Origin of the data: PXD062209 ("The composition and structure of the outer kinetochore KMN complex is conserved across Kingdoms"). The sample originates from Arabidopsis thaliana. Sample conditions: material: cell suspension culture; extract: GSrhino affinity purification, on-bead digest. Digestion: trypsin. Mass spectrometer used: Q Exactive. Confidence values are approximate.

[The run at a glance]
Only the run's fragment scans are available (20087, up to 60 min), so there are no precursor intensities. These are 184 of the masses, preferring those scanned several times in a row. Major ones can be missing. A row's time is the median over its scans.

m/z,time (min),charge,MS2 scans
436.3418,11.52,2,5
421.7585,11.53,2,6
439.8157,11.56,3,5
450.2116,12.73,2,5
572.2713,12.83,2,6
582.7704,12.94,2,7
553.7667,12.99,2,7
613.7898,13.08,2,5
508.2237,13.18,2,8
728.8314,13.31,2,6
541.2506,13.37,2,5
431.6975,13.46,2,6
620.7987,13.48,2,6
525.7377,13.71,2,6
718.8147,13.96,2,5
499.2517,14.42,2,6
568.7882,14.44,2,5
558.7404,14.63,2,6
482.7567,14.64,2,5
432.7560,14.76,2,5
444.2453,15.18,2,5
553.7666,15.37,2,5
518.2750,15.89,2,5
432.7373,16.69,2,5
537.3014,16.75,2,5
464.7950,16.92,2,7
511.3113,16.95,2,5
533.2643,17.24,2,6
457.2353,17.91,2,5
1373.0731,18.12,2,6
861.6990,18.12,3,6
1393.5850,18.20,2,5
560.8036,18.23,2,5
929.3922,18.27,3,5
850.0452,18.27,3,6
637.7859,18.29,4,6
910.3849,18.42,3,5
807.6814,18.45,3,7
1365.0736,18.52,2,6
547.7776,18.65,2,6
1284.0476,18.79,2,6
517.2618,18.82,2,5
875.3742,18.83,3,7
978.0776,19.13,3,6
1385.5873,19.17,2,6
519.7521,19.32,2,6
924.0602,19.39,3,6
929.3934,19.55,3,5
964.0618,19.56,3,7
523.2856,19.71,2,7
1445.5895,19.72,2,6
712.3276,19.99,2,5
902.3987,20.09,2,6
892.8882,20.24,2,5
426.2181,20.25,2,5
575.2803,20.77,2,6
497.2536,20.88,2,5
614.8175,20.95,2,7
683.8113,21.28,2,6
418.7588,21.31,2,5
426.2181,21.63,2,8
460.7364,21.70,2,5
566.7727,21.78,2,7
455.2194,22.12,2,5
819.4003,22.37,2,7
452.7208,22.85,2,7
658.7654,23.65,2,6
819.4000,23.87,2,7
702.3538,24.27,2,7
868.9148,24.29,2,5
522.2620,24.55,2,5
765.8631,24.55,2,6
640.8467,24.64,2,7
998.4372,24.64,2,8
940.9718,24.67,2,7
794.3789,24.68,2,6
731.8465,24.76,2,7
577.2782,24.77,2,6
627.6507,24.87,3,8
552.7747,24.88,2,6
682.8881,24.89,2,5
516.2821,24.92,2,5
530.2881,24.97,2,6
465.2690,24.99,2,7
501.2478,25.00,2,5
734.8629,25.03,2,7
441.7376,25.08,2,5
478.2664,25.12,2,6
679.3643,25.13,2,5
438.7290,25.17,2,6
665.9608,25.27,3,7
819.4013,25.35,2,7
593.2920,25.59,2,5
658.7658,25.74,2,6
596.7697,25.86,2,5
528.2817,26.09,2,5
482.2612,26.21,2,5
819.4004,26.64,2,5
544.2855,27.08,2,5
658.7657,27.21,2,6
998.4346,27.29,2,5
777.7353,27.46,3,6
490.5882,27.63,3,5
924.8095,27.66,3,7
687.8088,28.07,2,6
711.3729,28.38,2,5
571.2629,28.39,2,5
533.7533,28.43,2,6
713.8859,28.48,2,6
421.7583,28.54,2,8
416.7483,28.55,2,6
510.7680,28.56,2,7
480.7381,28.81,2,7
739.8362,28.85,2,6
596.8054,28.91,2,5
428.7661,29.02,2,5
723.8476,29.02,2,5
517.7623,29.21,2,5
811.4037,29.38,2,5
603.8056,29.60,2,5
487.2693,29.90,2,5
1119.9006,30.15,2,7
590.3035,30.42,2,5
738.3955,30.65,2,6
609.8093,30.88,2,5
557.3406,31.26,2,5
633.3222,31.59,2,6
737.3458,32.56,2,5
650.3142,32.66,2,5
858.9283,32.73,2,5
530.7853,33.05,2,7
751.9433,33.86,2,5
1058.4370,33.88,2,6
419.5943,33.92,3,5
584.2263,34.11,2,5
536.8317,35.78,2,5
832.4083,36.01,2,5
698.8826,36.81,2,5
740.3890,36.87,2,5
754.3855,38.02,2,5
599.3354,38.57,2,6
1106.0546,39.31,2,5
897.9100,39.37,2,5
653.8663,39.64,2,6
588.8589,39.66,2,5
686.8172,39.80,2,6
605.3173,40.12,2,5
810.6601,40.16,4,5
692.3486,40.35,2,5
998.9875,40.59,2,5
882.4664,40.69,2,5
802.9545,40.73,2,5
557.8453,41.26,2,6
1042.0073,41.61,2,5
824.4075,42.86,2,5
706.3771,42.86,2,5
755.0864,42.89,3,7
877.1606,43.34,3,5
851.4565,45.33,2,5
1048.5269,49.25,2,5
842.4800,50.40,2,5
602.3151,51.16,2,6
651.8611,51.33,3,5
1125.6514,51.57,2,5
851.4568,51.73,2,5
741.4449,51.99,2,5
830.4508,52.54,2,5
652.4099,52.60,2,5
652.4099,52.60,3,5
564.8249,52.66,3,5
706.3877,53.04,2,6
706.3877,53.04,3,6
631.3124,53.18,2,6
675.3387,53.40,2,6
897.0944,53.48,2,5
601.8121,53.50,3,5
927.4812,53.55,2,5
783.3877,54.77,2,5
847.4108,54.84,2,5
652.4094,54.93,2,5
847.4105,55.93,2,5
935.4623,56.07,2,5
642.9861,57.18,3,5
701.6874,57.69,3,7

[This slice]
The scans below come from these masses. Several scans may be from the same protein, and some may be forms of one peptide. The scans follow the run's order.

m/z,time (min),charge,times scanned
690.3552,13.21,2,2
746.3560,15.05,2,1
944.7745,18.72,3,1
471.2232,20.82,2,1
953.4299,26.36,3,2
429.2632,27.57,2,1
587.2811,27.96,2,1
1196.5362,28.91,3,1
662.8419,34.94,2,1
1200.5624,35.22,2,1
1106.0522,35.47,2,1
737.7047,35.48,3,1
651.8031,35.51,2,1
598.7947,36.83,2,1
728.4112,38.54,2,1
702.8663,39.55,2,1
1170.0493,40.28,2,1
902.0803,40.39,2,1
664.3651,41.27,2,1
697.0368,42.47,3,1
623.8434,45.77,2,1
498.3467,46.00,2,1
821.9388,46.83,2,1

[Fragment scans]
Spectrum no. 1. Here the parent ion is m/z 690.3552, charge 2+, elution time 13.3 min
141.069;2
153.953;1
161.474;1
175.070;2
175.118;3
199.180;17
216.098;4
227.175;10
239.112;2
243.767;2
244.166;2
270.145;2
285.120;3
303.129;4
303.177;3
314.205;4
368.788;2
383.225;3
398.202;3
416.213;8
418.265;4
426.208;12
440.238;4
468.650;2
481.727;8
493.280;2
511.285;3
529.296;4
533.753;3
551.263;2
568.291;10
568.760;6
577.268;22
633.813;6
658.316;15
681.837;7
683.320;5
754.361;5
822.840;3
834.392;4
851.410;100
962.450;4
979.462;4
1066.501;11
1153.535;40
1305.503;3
Explained peaks:
mz,ion
175.12,y1
303.18,y2
440.24,y3
568.29,y4
683.32,y5
754.36,y6
851.41,y7
426.21,y7++
979.46,y8
1066.50,y9
533.75,y9++
1153.54,y10
577.27,y10++
633.81,y11++
227.18,b2
314.21,b3
529.30,b5
551.26,y4-NH3
834.39,y7-NH3
962.45,y8-NH3
481.73,y8-NH3++
568.76,y10-NH3++
383.23,b4-H2O
511.29,b5-H2O
199.18,a2
681.84,p-NH3++
175.07,int. SS
216.10,int. SQ
285.12,int. SSQ-H2O
303.13,int. SSQ
416.21,int. LSSQ
Ranked matches:
* ILSSQPADQHQR (prob. 0.99)
Protein: hypothetical protein (AXX17_At5g05620, A0A384L334)

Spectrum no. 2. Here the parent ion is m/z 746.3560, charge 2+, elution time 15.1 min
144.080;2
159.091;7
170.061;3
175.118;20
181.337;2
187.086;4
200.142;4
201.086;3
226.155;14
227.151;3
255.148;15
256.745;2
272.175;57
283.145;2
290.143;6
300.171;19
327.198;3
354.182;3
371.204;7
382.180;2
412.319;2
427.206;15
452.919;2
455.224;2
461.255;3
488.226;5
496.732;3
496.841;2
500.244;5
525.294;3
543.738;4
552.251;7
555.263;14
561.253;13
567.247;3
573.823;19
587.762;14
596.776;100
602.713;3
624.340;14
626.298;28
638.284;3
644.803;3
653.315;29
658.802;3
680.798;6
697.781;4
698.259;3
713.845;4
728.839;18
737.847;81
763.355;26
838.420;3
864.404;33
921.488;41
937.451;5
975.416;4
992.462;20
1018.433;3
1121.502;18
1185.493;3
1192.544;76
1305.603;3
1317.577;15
Explained peaks:
mz,ion
175.12,y1
290.14,y2
427.21,y3
555.26,y4
626.30,y5
763.36,y6
382.18,y6++
864.40,y7
992.46,y8
496.73,y8++
1121.50,y9
561.25,y9++
1192.54,y10
596.78,y10++
653.32,y11++
300.17,b2
371.20,b3
500.24,b4
937.45,b8
1317.58,b11
488.23,y8-NH3++
552.25,y9-H2O++
587.76,y10-H2O++
644.80,y11-NH3++
272.18,a2
737.85,p-NH3++
201.09,int. AE
159.09,imm W
Ranked matches:
* WIAEQTHAQHDR (prob. 0.99)
Protein: Uncharacterized zinc finger CCHC domain-containing protein At4g19190 (At4g19190, Q8VZ67)

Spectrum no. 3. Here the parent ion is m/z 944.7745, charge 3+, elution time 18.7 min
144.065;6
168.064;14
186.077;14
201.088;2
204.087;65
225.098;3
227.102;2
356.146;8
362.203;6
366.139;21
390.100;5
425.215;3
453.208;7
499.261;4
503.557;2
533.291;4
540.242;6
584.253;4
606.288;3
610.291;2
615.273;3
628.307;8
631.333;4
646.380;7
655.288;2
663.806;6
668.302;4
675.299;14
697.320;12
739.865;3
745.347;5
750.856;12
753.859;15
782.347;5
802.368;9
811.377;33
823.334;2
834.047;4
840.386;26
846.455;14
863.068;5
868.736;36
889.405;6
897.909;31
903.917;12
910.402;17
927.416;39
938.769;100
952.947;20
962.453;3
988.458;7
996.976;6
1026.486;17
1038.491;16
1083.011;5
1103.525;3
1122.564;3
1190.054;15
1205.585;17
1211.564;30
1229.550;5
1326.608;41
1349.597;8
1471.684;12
Explained peaks:
mz,ion
362.20,y4
499.26,y5
628.31,y6
840.39,y8
927.42,y9
1026.49,y10
1211.56,y12
606.29,y12++
1326.61,y13
663.81,y13++
897.91,y17++
1083.01,y20++
868.74,y24+++
453.21,b4
540.24,b5
668.30,b6
782.35,b7
910.40,b8
1038.49,b9
697.32,b12++
753.86,b13++
811.38,b14++
903.92,b16++
996.98,b18++
610.29,y6-H2O
655.29,y13-NH3++
889.41,y17-NH3++
952.95,y18-H2O++
745.35,b13-NH3++
802.37,b14-H2O++
988.46,b18-NH3++
425.22,a4
938.77,p-H2O+++
225.10,int. SH
227.10,int. PE
356.15,int. PEE
584.25,int. PEELN[Deamidated]
Ranked matches:
* LDSHSQNQKPEELN[Deamidated]GQVSPDEHSGAK (prob. 0.99)
Protein: DUF7725 domain-containing protein (At5g53620, A0A178UAS7)

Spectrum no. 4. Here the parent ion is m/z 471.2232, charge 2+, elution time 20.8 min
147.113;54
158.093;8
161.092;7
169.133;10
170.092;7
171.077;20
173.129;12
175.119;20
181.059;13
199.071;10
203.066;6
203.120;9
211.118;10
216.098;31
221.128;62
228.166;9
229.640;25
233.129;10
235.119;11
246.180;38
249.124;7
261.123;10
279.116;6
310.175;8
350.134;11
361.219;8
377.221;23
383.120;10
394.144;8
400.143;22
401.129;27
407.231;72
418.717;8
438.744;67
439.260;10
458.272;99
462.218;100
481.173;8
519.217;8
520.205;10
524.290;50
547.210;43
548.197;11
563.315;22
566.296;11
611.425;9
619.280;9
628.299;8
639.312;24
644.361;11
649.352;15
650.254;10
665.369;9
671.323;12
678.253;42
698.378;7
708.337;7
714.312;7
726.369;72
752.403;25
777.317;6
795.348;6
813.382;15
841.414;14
Explained peaks:
mz,ion
147.11,y1
246.18,y2
377.22,y3
524.29,y4
639.31,y5
813.38,y7
216.10,b2
708.34,y6-H2O
199.07,b2-NH3
400.14,b4-H2O
401.13,b4-NH3
547.21,b5-H2O
548.20,b5-NH3
678.25,b6-H2O
777.32,b7-H2O
462.22,p-H2O++
350.13,int. SDF
394.14,int. DFM
481.17,int. SDFM
Ranked matches:
* QSSDFMVK (prob. 0.99)
Protein: DUF7725 domain-containing protein (At5g53620, A0A178UAS7)

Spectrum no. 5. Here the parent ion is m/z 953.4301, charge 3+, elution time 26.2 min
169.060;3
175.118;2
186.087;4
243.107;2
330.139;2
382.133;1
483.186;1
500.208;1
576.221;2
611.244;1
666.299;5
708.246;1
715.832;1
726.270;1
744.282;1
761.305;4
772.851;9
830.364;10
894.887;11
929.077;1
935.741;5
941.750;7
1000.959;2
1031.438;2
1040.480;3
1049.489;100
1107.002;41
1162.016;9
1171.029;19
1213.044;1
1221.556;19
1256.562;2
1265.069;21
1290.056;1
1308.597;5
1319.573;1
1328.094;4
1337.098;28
Explained peaks:
mz,ion
175.12,y1
1031.44,y10
666.30,y13++
715.83,y14++
772.85,y15++
830.36,y16++
894.89,y17++
1000.96,y19++
1049.49,y20++
1107.00,y21++
1171.03,y22++
1221.56,y23++
1265.07,y24++
1308.60,y25++
1337.10,y26++
186.09,b2
243.11,b3
330.14,b4
761.31,b8
1256.56,b25++
1040.48,y20-H2O++
1162.02,y22-H2O++
1213.04,y23-NH3++
1328.09,y26-H2O++
169.06,b2-NH3
500.21,b6-H2O
744.28,b8-NH3
Ranked matches:
* GQGSSTQDPVLEDNVGSRPEESQGGGDR (prob. 0.99)
Protein: a variant or close relative of Uncharacterized zinc finger CCHC domain-containing protein At4g19190 (At4g19190, Q8VZ67)

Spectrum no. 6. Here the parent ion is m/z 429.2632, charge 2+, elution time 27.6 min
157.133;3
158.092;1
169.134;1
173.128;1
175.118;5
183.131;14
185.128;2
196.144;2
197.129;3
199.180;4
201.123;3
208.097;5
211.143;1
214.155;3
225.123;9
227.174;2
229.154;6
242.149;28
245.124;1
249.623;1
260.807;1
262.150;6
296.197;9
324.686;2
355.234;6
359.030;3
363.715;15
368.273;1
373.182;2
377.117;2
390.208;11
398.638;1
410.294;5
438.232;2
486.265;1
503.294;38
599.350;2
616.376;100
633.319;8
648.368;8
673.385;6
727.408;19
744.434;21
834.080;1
Explained peaks:
mz,ion
175.12,y1
262.15,y2
390.21,y3
503.29,y4
616.38,y5
744.43,y6
242.15,b2
355.23,b3
158.09,y1-NH3
245.12,y2-NH3
373.18,y3-NH3
486.27,y4-NH3
599.35,y5-NH3
727.41,y6-NH3
363.72,y6-H2O++
225.12,b2-NH3
214.16,a2
199.18,int. IL-CO
227.17,int. IL
Ranked matches:
* LQILQSR (prob. 0.98)
Protein: hypothetical protein (AT9943_LOCUS4383, A0A7G2E5Q2)

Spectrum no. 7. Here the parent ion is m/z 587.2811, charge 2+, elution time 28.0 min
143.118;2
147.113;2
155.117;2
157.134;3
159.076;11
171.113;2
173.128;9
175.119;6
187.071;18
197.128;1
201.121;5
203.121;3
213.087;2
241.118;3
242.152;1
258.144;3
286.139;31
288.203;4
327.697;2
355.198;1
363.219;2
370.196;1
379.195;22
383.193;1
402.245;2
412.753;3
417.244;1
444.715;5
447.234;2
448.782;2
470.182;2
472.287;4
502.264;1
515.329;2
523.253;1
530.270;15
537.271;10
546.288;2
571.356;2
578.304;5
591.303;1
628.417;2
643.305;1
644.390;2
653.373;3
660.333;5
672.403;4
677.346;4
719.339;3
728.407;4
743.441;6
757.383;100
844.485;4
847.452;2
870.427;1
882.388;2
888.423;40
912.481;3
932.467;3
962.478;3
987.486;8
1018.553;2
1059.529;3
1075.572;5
Explained peaks:
mz,ion
175.12,y1
288.20,y2
417.24,y3
546.29,y4
660.33,y5
757.38,y6
379.20,y6++
888.42,y7
444.72,y7++
987.49,y8
187.07,b2
286.14,b3
643.31,y5-NH3
159.08,a2
258.14,a3
143.12,int. AV-CO
171.11,int. AV
Ranked matches:
* DAVMPNEELR (prob. 0.99)
Protein: Uncharacterized zinc finger CCHC domain-containing protein At4g19190 (At4g19190, Q8VZ67)
Further peaks fit a co-eluting peptide: VGSSTDLIVQR/2 at m/z 587.83, with y3 402.25, y4 515.33, y5 628.42, y6 743.44, y7 844.49, y9 1018.55, y10 1075.57

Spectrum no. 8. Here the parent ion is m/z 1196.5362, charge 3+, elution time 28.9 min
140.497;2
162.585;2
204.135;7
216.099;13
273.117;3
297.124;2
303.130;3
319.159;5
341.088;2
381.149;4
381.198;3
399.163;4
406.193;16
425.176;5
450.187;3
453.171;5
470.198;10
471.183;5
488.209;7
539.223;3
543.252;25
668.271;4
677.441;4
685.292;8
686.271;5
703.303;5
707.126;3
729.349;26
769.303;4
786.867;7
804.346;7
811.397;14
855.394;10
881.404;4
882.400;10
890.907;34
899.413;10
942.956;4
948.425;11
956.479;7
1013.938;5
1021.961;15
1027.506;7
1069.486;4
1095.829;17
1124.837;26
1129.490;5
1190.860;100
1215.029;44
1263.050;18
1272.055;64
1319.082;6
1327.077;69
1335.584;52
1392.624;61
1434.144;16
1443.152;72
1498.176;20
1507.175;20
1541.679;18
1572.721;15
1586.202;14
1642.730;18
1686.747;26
Explained peaks:
mz,ion
204.14,y2
319.16,y3
406.19,y4
543.25,y5
729.35,y7
956.48,y9
1027.51,y10
1572.72,y16
786.87,y16++
855.39,y17++
890.91,y18++
948.43,y19++
1021.96,y20++
1215.03,y24++
1272.06,y25++
1392.62,y27++
1443.15,y28++
1507.18,y29++
1586.20,y31++
1095.83,y33+++
1686.75,y34++
1124.84,y34+++
216.10,b2
303.13,b3
488.21,b6
703.30,b8
804.35,b9
882.40,y18-NH3++
1263.05,y25-H2O++
1327.08,y26-H2O++
1434.14,y28-H2O++
1498.18,y29-H2O++
1541.68,y30-H2O++
399.16,b5-H2O
470.20,b6-H2O
471.18,b6-NH3
685.29,b8-H2O
686.27,b8-NH3
899.41,b10-H2O
1190.86,p-NH3+++
273.12,int. NSA
381.15,int. DAHG
Ranked matches:
* TNSGGASQTIQNSGNQFDAHGNSAESANISVHSN[Deamidated]GK (prob. 0.98)
Protein: DUF7725 domain-containing protein (At5g53620, A0A178UAS7)

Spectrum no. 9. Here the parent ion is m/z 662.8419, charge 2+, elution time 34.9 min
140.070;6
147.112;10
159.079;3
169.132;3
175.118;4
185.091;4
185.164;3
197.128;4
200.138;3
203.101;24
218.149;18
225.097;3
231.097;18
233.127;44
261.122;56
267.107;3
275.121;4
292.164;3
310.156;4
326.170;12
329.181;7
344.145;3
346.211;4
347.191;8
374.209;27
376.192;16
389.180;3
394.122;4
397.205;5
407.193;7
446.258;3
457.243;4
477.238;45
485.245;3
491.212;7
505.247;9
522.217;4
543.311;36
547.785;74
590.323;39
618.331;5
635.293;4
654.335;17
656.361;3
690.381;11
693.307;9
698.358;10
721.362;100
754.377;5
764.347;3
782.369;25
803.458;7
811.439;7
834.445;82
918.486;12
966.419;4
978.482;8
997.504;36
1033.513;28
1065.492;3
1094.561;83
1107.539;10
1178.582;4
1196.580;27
Explained peaks:
mz,ion
147.11,y1
218.15,y2
347.19,y3
446.26,y4
543.31,y5
690.38,y6
803.46,y7
918.49,y8
1033.51,y9
1196.58,y10
292.16,b2
407.19,b3
522.22,b4
635.29,b5
782.37,b6
978.48,b8
1107.54,b9
1178.58,b10
200.14,y2-H2O
329.18,y3-H2O
389.18,b3-H2O
764.35,b6-H2O
754.38,a6
654.34,p-NH3++
326.17,int. PVE
344.15,int. DDL
394.12,int. YDD
397.21,int. PVEA
Ranked matches:
* KYDDLFPVEAK (prob. 0.99)
Protein: hypothetical protein (AT9943_LOCUS7684, A0A7G2E904)
Further peaks fit a co-eluting peptide: TEPYIMITGSGR/2 at m/z 662.83, with y1 175.12, b2 231.10, y4 376.19, y5 477.24, b4 491.21, y6 590.32, y7 721.36, y8 834.45, y9 997.50, y10 1094.56

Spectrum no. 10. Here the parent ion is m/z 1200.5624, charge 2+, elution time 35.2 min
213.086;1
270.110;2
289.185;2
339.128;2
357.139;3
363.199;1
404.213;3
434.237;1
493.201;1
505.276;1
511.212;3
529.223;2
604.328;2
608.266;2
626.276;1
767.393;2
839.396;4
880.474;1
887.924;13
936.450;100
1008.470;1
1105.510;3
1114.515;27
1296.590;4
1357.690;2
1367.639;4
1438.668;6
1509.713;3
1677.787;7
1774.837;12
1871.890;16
Explained peaks:
mz,ion
289.19,y3
404.21,y4
604.33,y6
767.39,y7
880.47,y8
1296.59,y12
1367.64,y13
1438.67,y14
1509.71,y15
1677.79,y17
839.40,y17++
1774.84,y18
887.92,y18++
1871.89,y19
936.45,y19++
1008.47,y21++
1114.52,y23++
529.22,b6
626.28,b7
1105.51,y23-H2O++
511.21,b6-H2O
608.27,b7-H2O
213.09,int. PD
270.11,int. PDG
357.14,int. PDGS
363.20,int. PPPA
434.24,int. PPPAA
505.28,int. PPPAAA
Ranked matches:
* TAPDGSPPPAAAAGDEDIYSIDAAK (prob. 0.99)
Protein: hypothetical protein (AT9943_LOCUS7684, A0A7G2E904)

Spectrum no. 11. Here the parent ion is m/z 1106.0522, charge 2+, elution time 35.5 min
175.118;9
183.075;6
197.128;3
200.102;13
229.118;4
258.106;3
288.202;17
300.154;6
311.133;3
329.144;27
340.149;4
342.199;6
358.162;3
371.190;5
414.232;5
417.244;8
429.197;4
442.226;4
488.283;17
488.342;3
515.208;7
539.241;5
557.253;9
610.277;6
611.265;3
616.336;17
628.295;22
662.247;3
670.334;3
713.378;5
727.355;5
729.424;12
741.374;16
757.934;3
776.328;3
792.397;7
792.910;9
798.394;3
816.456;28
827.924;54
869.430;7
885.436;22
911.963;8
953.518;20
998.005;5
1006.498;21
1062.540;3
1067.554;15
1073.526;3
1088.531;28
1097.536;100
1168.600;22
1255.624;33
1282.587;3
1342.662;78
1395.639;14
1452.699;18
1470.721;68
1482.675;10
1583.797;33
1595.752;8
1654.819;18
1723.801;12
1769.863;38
Explained peaks:
mz,ion
175.12,y1
288.20,y2
417.24,y3
488.28,y4
616.34,y5
729.42,y6
816.46,y7
953.52,y8
1067.55,y9
1168.60,y10
1255.62,y11
1342.66,y12
1470.72,y13
1583.80,y14
792.40,y14++
1654.82,y15
827.92,y15++
1769.86,y16
885.44,y16++
1006.50,y18++
200.10,b2
329.14,b3
442.23,b4
557.25,b5
628.30,b6
741.37,b7
869.43,b8
1395.64,b13
1482.68,b14
1595.75,b15
798.39,b15++
1723.80,b16
1452.70,y13-H2O
727.36,y13-NH3++
183.08,b2-NH3
311.13,b3-H2O
539.24,b5-H2O
610.28,b6-H2O
611.27,b6-NH3
414.23,a4
713.38,a7
1097.54,p-NH3++
229.12,int. ID
258.11,int. QE
300.15,int. IDA
340.15,int. EID-H2O
358.16,int. EID
371.19,int. QEI
429.20,int. EIDA
Ranked matches:
* AQEIDALQSSTNHSLQAELR (prob. 0.99)
Protein: DUF7725 domain-containing protein (At5g53620, A0A178UAS7)

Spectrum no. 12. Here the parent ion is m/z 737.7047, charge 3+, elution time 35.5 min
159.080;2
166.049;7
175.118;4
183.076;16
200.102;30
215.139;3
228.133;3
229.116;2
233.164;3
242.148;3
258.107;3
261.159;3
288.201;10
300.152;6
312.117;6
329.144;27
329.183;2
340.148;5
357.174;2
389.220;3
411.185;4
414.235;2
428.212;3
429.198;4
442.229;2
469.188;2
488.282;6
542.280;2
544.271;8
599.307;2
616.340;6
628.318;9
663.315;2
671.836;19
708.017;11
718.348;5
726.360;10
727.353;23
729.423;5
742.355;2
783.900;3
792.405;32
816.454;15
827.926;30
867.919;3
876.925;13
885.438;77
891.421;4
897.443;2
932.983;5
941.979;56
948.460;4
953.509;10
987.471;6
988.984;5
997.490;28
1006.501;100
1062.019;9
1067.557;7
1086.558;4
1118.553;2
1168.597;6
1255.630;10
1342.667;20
Same neutral mass as scan 11, in a different charge state and at about the same time. The peaks in common include scan 11's y9, y10, y11, y12, y14++, y15++, y16++ and y18++.
Explained peaks:
mz,ion
175.12,y1
288.20,y2
488.28,y4
616.34,y5
729.42,y6
816.45,y7
953.51,y8
1067.56,y9
1168.60,y10
1255.63,y11
628.32,y11++
1342.67,y12
671.84,y12++
792.41,y14++
827.93,y15++
885.44,y16++
941.98,y17++
1006.50,y18++
200.10,b2
329.14,b3
442.23,b4
599.31,y5-NH3
727.35,y13-NH3++
783.90,y14-NH3++
876.93,y16-NH3++
932.98,y17-H2O++
997.49,y18-H2O++
1062.02,y19-NH3++
183.08,b2-NH3
312.12,b3-NH3
414.24,a4
229.12,int. ID
242.15,int. LQ
258.11,int. QE
300.15,int. IDA
329.18,int. LQS
428.21,int. DALQ
429.20,int. EIDA
Ranked matches:
* AQEIDALQSSTNHSLQAELR (prob. 0.99)
Protein: DUF7725 domain-containing protein (At5g53620, A0A178UAS7)

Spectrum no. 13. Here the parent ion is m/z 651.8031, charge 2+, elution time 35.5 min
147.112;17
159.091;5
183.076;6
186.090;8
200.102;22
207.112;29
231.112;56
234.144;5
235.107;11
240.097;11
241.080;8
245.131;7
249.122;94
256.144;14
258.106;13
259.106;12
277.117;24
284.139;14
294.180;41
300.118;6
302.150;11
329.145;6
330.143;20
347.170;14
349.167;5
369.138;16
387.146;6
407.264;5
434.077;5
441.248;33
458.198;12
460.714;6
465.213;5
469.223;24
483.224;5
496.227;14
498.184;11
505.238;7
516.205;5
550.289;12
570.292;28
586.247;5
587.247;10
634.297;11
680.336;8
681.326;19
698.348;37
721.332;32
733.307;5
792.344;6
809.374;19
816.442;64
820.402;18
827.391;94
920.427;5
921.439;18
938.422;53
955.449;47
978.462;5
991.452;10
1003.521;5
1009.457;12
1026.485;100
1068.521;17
Explained peaks:
mz,ion
147.11,y1
294.18,y2
441.25,y3
570.29,y4
698.35,y5
827.39,y6
955.45,y7
1026.49,y8
277.12,b2
733.31,b6
680.34,y5-H2O
681.33,y5-NH3
809.37,y6-H2O
938.42,y7-NH3
469.22,y7-H2O++
1009.46,y8-NH3
505.24,y8-NH3++
259.11,b2-H2O
330.14,b3-H2O
458.20,b4-H2O
587.25,b5-H2O
249.12,a2
200.10,int. AQ
240.10,int. QE-H2O
258.11,int. QE
329.15,int. AQE
347.17,int. FAQ
369.14,int. EQE-H2O
387.15,int. EQE
Ranked matches:
* EFAQEQEFFK (prob. 0.99)
Protein: Uncharacterized zinc finger CCHC domain-containing protein At4g19190 (At4g19190, Q8VZ67)
Further peaks fit a co-eluting peptide: SFFTVSGEVDSK/2 at m/z 651.81, with y2 234.14, b2 235.11, y3 349.17, b4 483.22, y6 634.30, y7 721.33, y8 820.40, y10 1068.52

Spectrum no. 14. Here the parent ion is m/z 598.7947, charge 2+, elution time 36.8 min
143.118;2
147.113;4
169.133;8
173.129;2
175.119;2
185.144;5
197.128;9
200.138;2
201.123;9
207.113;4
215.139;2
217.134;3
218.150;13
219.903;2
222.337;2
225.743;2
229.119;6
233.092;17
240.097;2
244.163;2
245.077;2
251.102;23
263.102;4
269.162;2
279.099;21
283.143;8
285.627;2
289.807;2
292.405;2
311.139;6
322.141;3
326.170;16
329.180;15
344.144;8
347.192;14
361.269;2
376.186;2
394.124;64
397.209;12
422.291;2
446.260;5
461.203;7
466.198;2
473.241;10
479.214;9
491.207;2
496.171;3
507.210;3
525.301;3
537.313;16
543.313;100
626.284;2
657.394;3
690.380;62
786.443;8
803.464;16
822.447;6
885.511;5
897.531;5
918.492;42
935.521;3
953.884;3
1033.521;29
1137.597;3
Relative to scan 9, the neutral mass is about 128.09 Da lighter. The peaks in common include that scan's y2, y3, y4, y5, y6, y7, y8 and y9. Moved by the same mass: scan 9's b3 to 279.10 (b2 here), b4 to 394.12 (b3 here), b5 to 507.21 (b4 here).
Explained peaks:
mz,ion
147.11,y1
218.15,y2
347.19,y3
446.26,y4
543.31,y5
690.38,y6
803.46,y7
918.49,y8
1033.52,y9
279.10,b2
394.12,b3
507.21,b4
200.14,y2-H2O
201.12,y2-NH3
329.18,y3-H2O
525.30,y5-H2O
786.44,y7-NH3
251.10,a2
479.21,a4
169.13,int. PV-CO
197.13,int. PV
229.12,int. DL
326.17,int. PVE
344.14,int. DDL
376.19,int. DLF
397.21,int. PVEA
473.24,int. DLFP
Ranked matches:
* YDDLFPVEAK (prob. 0.99)
Protein: hypothetical protein (AT9943_LOCUS7684, A0A7G2E904)

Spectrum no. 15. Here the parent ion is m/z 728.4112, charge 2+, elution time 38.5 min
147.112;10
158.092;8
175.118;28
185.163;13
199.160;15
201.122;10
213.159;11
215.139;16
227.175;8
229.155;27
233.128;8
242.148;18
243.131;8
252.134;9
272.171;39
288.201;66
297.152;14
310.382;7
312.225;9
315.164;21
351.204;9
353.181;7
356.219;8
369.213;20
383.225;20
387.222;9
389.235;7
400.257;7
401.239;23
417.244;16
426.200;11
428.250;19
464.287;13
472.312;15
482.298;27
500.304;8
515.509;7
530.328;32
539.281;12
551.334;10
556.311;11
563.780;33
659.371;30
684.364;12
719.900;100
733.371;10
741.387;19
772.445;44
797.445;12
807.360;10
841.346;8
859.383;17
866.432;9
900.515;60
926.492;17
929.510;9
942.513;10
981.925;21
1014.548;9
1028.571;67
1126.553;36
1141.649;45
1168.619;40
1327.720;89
Explained peaks:
mz,ion
175.12,y1
288.20,y2
417.24,y3
530.33,y4
659.37,y5
900.52,y7
1028.57,y8
1141.65,y9
1327.72,y11
315.16,b3
428.25,b4
556.31,b5
684.36,b6
797.45,b7
926.49,b8
1168.62,b10
158.09,y1-NH3
297.15,b3-H2O
539.28,b5-NH3
400.26,a4
719.90,p-NH3++
215.14,int. EL-CO
242.15,int. LQ
243.13,int. EL
356.22,int. LEI
Ranked matches:
* KGELQQLEIELR (prob. 0.99)
Protein: DUF7725 domain-containing protein (At5g53620, A0A178UAS7)

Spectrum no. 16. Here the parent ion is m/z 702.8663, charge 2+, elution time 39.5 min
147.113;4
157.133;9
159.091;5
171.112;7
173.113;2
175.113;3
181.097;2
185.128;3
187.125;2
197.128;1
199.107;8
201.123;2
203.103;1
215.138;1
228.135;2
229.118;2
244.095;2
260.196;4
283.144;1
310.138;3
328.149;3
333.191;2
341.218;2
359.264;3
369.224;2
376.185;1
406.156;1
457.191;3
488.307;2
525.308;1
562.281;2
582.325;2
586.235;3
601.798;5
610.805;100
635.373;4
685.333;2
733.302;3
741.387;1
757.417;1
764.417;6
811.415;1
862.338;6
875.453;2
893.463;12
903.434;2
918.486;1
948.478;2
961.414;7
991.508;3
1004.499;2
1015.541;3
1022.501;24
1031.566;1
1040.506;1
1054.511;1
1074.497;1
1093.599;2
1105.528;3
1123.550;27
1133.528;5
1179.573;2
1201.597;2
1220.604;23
Explained peaks:
mz,ion
147.11,y1
260.20,y2
359.26,y3
488.31,y4
635.37,y5
764.42,y6
893.46,y7
1022.50,y8
1123.55,y9
562.28,y9++
1220.60,y10
610.81,y10++
185.13,b2
875.45,y7-H2O
1004.50,y8-H2O
601.80,y10-H2O++
157.13,a2
171.11,int. PT-CO
181.10,int. PT-H2O
199.11,int. PT
201.12,int. EV-CO
229.12,int. EV
310.14,int. PTE-H2O
328.15,int. PTE
376.19,int. FEV
457.19,int. PTEE
586.24,int. PTEEE
733.30,int. PTEEEF
Ranked matches:
* ALPTEEEFEVLK (prob. 0.99)
Protein: Uncharacterized zinc finger CCHC domain-containing protein At4g19190 (At4g19190, Q8VZ67)

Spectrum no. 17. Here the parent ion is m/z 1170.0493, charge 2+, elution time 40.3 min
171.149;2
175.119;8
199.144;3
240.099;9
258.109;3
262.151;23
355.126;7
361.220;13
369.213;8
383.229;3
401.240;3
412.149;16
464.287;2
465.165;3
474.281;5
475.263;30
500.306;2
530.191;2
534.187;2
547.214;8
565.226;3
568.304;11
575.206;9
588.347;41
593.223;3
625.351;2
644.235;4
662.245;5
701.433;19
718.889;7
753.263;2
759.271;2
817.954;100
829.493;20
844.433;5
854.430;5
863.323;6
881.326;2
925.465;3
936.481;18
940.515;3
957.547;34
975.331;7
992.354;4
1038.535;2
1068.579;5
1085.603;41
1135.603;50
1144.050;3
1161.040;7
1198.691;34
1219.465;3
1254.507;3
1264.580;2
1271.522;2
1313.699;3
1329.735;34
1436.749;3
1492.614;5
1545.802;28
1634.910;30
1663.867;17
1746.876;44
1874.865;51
Explained peaks:
mz,ion
175.12,y1
262.15,y2
361.22,y3
475.26,y4
588.35,y5
701.43,y6
829.49,y7
957.55,y8
1085.60,y9
1198.69,y10
1329.74,y11
1545.80,y13
1746.88,y15
258.11,b2
593.22,b5
881.33,b8
1254.51,b11
940.52,y8-NH3
1068.58,y9-NH3
240.10,b2-H2O
355.13,b3-H2O
412.15,b4-H2O
575.21,b5-H2O
662.25,b6-H2O
863.32,b8-H2O
992.35,b9-H2O
1492.61,b13-H2O
565.23,a5
1161.04,p-H2O++
Ranked matches:
* EQDGYSNSEMLQQQILNVSR (prob. 0.99)
Protein: DUF7725 domain-containing protein (At5g53620, A0A178UAS7)

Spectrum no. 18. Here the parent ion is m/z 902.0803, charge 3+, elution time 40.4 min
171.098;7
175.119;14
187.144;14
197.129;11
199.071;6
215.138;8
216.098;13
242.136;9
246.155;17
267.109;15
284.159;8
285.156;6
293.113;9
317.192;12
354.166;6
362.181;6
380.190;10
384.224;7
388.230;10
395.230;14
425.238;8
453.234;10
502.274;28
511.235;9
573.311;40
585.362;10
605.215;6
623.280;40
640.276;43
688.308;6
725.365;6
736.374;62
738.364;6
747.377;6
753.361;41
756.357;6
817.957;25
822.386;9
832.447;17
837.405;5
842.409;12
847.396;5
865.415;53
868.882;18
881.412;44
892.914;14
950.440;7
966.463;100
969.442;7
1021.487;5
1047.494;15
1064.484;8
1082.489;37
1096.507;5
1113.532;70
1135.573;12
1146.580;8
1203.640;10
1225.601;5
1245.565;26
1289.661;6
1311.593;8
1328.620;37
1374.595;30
Explained peaks:
mz,ion
175.12,y1
246.16,y2
317.19,y3
388.23,y4
502.27,y5
573.31,y6
736.37,y7
865.42,y8
966.46,y9
1113.53,y10
1328.62,y12
1096.51,y19++
267.11,b2
380.19,b3
511.24,b4
640.28,b5
753.36,b6
881.41,b7
1082.49,b9
1245.57,b10
623.28,b10++
1374.60,b11
868.88,b14++
847.40,y8-H2O
1311.59,y12-NH3
362.18,b3-H2O
950.44,b8-H2O
1064.48,b9-H2O
725.37,a6
216.10,int. QS
293.11,int. YE
Ranked matches:
* HEIMEIQSNYESQFTEYANAAAR selected as M+2 (prob. 0.99)
Protein: DUF7725 domain-containing protein (At5g53620, A0A178UAS7)

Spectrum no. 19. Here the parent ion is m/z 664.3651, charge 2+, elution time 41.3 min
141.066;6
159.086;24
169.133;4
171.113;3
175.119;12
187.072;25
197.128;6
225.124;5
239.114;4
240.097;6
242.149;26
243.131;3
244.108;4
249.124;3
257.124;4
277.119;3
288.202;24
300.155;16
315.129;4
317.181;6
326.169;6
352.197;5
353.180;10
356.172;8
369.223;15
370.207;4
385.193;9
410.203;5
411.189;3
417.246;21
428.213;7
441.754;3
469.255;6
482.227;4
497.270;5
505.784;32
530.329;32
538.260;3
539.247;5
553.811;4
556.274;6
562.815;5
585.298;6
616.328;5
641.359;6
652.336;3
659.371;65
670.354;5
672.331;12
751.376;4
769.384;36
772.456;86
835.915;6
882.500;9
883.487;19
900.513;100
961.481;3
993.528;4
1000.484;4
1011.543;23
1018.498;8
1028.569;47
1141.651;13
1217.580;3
Against scan 15, this peptide measures about 128.09 Da lighter. Recurring here: that scan's y1, y2, y3, y4, y5, y7, y8 and y9. Shifted by that mass: that scan's b3 to 187.07 (b2 here), b4 to 300.16 (b3 here), b5 to 428.21 (b4 here), b6 to 556.27 (b5 here).
Explained peaks:
mz,ion
175.12,y1
288.20,y2
417.25,y3
530.33,y4
659.37,y5
772.46,y6
900.51,y7
1028.57,y8
1141.65,y9
187.07,b2
300.16,b3
428.21,b4
556.27,b5
641.36,y5-H2O
882.50,y7-H2O
883.49,y7-NH3
441.75,y7-H2O++
1011.54,y8-NH3
505.78,y8-H2O++
562.82,y9-NH3++
410.20,b4-H2O
411.19,b4-NH3
538.26,b5-H2O
539.25,b5-NH3
652.34,b6-NH3
225.12,int. EL-H2O
242.15,int. LQ
243.13,int. EL
257.12,int. QQ
370.21,int. LQQ
Ranked matches:
* GELQQLEIELR (prob. 0.99)
Protein: DUF7725 domain-containing protein (At5g53620, A0A178UAS7)
Further peaks fit a co-eluting peptide: FAHLFLEEDNKPVEVLPSSEPPR/4 at m/z 663.34, with b3 356.17, y3 369.22, b4 469.26, y5 585.30, y6 672.33, y7 769.38

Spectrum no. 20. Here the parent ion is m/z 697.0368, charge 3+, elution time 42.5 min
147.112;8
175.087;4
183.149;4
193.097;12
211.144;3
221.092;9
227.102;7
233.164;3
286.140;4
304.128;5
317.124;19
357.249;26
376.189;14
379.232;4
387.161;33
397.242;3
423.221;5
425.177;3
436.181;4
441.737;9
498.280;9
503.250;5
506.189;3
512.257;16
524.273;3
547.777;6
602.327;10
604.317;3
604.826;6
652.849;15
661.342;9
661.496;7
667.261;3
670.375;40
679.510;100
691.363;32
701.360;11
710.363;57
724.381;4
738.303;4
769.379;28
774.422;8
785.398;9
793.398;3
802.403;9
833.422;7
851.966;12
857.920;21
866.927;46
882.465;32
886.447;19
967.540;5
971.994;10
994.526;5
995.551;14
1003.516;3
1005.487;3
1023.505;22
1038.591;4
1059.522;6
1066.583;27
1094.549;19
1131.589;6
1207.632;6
Explained peaks:
mz,ion
147.11,y1
357.25,y3
670.38,y6
785.40,y7
886.45,y8
1023.51,y9
512.26,y9++
1094.55,y10
547.78,y10++
1207.63,y11
604.32,y11++
851.97,y16++
387.16,b3
769.38,b7
882.47,b8
441.74,b8++
995.55,b9
498.28,b9++
1066.58,b10
602.33,b11++
652.85,b12++
710.36,b13++
802.40,b15++
866.93,b16++
971.99,b18++
1005.49,y9-H2O
503.25,y9-H2O++
376.19,b7-H2O++
701.36,b13-H2O++
793.40,b15-H2O++
857.92,b16-H2O++
1038.59,a10
691.36,p-NH3+++
183.15,int. PL-CO
211.14,int. PL
227.10,int. EP
425.18,int. AHTD
524.27,int. PSEPL
Ranked matches:
* RDDPLTAIIAHTDPSEPLK (prob. 0.99)
Protein: Uncharacterized zinc finger CCHC domain-containing protein At4g19190 (At4g19190, Q8VZ67)

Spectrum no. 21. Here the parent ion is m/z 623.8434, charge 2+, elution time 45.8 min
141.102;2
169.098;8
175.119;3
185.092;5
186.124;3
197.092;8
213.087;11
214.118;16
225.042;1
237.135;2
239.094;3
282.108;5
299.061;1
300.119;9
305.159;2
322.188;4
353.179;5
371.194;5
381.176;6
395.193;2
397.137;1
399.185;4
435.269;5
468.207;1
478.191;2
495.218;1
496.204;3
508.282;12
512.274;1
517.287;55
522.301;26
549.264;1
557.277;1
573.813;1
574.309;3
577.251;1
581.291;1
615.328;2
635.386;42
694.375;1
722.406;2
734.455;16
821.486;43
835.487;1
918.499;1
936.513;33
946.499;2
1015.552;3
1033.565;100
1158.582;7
Explained peaks:
mz,ion
175.12,y1
322.19,y2
435.27,y3
522.30,y4
635.39,y5
734.46,y6
821.49,y7
936.51,y8
1033.57,y9
517.29,y9++
574.31,y10++
214.12,b2
305.16,y2-NH3
918.50,y8-H2O
1015.55,y9-H2O
508.28,y9-H2O++
197.09,b2-NH3
495.22,b5-H2O
496.20,b5-NH3
186.12,a2
615.33,p-NH3++
185.09,int. PD-CO
213.09,int. PD
282.11,int. PDS-H2O
300.12,int. PDS
399.19,int. PDSV
512.27,int. PDSVL
Ranked matches:
* VNPDSVLSLFR (prob. 0.99)
Protein: hypothetical protein (AT9943_LOCUS4383, A0A7G2E5Q2)

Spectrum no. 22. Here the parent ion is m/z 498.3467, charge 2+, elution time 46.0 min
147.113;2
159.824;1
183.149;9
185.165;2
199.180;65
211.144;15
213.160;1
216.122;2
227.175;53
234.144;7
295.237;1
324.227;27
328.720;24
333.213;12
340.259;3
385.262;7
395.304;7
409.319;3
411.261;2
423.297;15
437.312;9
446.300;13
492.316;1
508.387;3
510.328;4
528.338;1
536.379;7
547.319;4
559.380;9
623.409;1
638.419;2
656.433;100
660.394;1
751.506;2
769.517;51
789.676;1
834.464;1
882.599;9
Explained peaks:
mz,ion
147.11,y1
234.14,y2
333.21,y3
446.30,y4
559.38,y5
656.43,y6
328.72,y6++
769.52,y7
385.26,y7++
882.60,y8
227.18,b2
340.26,b3
437.31,b4
638.42,y6-H2O
751.51,y7-H2O
199.18,a2
409.32,a4
183.15,int. LP-CO
185.17,int. LV-CO
211.14,int. LP
213.16,int. LV
324.23,int. LLP
423.30,int. PLLV
510.33,int. PLLVS
Ranked matches:
* LLLPLLVSK (prob. 0.99)
Protein: hypothetical protein (AT9943_LOCUS4383, A0A7G2E5Q2)

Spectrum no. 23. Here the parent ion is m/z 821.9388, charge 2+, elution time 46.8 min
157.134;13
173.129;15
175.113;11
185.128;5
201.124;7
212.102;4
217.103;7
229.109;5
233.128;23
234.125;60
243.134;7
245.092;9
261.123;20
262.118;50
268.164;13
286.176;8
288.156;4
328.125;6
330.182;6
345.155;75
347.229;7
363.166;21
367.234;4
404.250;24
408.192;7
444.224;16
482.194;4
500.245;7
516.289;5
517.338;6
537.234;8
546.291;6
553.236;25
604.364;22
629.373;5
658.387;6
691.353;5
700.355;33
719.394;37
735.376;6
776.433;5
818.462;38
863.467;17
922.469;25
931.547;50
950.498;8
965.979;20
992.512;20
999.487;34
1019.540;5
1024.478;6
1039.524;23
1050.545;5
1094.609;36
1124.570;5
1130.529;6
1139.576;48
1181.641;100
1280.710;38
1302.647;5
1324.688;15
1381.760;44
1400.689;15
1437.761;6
Explained peaks:
mz,ion
347.23,y3
404.25,y4
517.34,y5
604.36,y6
719.39,y7
818.46,y8
931.55,y9
1094.61,y10
1181.64,y11
1280.71,y12
1381.76,y13
262.12,b2
363.17,b3
245.09,b2-NH3
345.16,b3-H2O
444.22,b4-H2O
234.13,a2
173.13,int. TV-CO
201.12,int. TV
288.16,int. TVS
Ranked matches:
* NFTVSYLVDSLGLSK (prob. 0.99)
Protein: hypothetical protein (AT9943_LOCUS4383, A0A7G2E5Q2)

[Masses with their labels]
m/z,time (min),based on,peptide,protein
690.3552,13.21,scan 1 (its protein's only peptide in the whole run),ILSSQPADQHQR,hypothetical protein (A0A384L334) (rests on one peptide)
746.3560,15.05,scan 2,WIAEQTHAQHDR,At4g19190
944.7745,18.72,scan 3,LDSHSQNQKPEELN[Deamidated]GQVSPDEHSGAK,DUF7725 domain-containing protein (A0A178UAS7)
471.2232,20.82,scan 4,QSSDFMVK,DUF7725 domain-containing protein (A0A178UAS7)
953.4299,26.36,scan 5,GQGSSTQDPVLEDNVGSRPEESQGGGDR,a variant or close relative of At4g19190
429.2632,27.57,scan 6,LQILQSR,hypothetical protein (A0A7G2E5Q2)
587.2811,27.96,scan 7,DAVMPNEELR,At4g19190
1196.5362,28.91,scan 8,TNSGGASQTIQNSGNQFDAHGNSAESANISVHSN[Deamidated]GK,DUF7725 domain-containing protein (A0A178UAS7)
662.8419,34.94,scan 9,KYDDLFPVEAK,hypothetical protein (A0A7G2E904)
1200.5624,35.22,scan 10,TAPDGSPPPAAAAGDEDIYSIDAAK,hypothetical protein (A0A7G2E904)
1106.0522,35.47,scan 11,AQEIDALQSSTNHSLQAELR,DUF7725 domain-containing protein (A0A178UAS7)
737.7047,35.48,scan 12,AQEIDALQSSTNHSLQAELR,DUF7725 domain-containing protein (A0A178UAS7)
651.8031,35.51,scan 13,EFAQEQEFFK,At4g19190
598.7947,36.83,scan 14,YDDLFPVEAK,hypothetical protein (A0A7G2E904)
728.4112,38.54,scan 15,KGELQQLEIELR,DUF7725 domain-containing protein (A0A178UAS7)
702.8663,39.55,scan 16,ALPTEEEFEVLK,At4g19190
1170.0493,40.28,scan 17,EQDGYSNSEMLQQQILNVSR,DUF7725 domain-containing protein (A0A178UAS7)
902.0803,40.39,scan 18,HEIMEIQSNYESQFTEYANAAAR selected as M+2,DUF7725 domain-containing protein (A0A178UAS7)
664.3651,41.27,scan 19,GELQQLEIELR,DUF7725 domain-containing protein (A0A178UAS7)
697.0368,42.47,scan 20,RDDPLTAIIAHTDPSEPLK,At4g19190
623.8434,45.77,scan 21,VNPDSVLSLFR,hypothetical protein (A0A7G2E5Q2)
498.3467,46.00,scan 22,LLLPLLVSK,hypothetical protein (A0A7G2E5Q2)
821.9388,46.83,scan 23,NFTVSYLVDSLGLSK,hypothetical protein (A0A7G2E5Q2)

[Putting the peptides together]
- Scans 2, 5, 7, 13, 16 and 20: 6 peptides of Uncharacterized zinc finger CCHC domain-containing protein At4g19190 (At4g19190, Q8VZ67) or of its close relatives.
- Scans 3, 4, 8, 11, 12, 15, 17, 18 and 19: 8 peptides of DUF7725 domain-containing protein (At5g53620, A0A178UAS7). These scans cover residues 63-82, 84-95, 102-124, 240-259, 305-340, 503-528 and 670-677 of its 682 residues.
- Scans 6, 21, 22 and 23: 4 peptides of hypothetical protein (AT9943_LOCUS4383, A0A7G2E5Q2). These scans cover residues 52-66, 82-92, 124-130 and 198-206 of its 531 residues.
- Scans 9, 10 and 14: 3 peptides of hypothetical protein (AT9943_LOCUS7684, A0A7G2E904). These scans cover residues 50-74 and 77-87 of its 126 residues.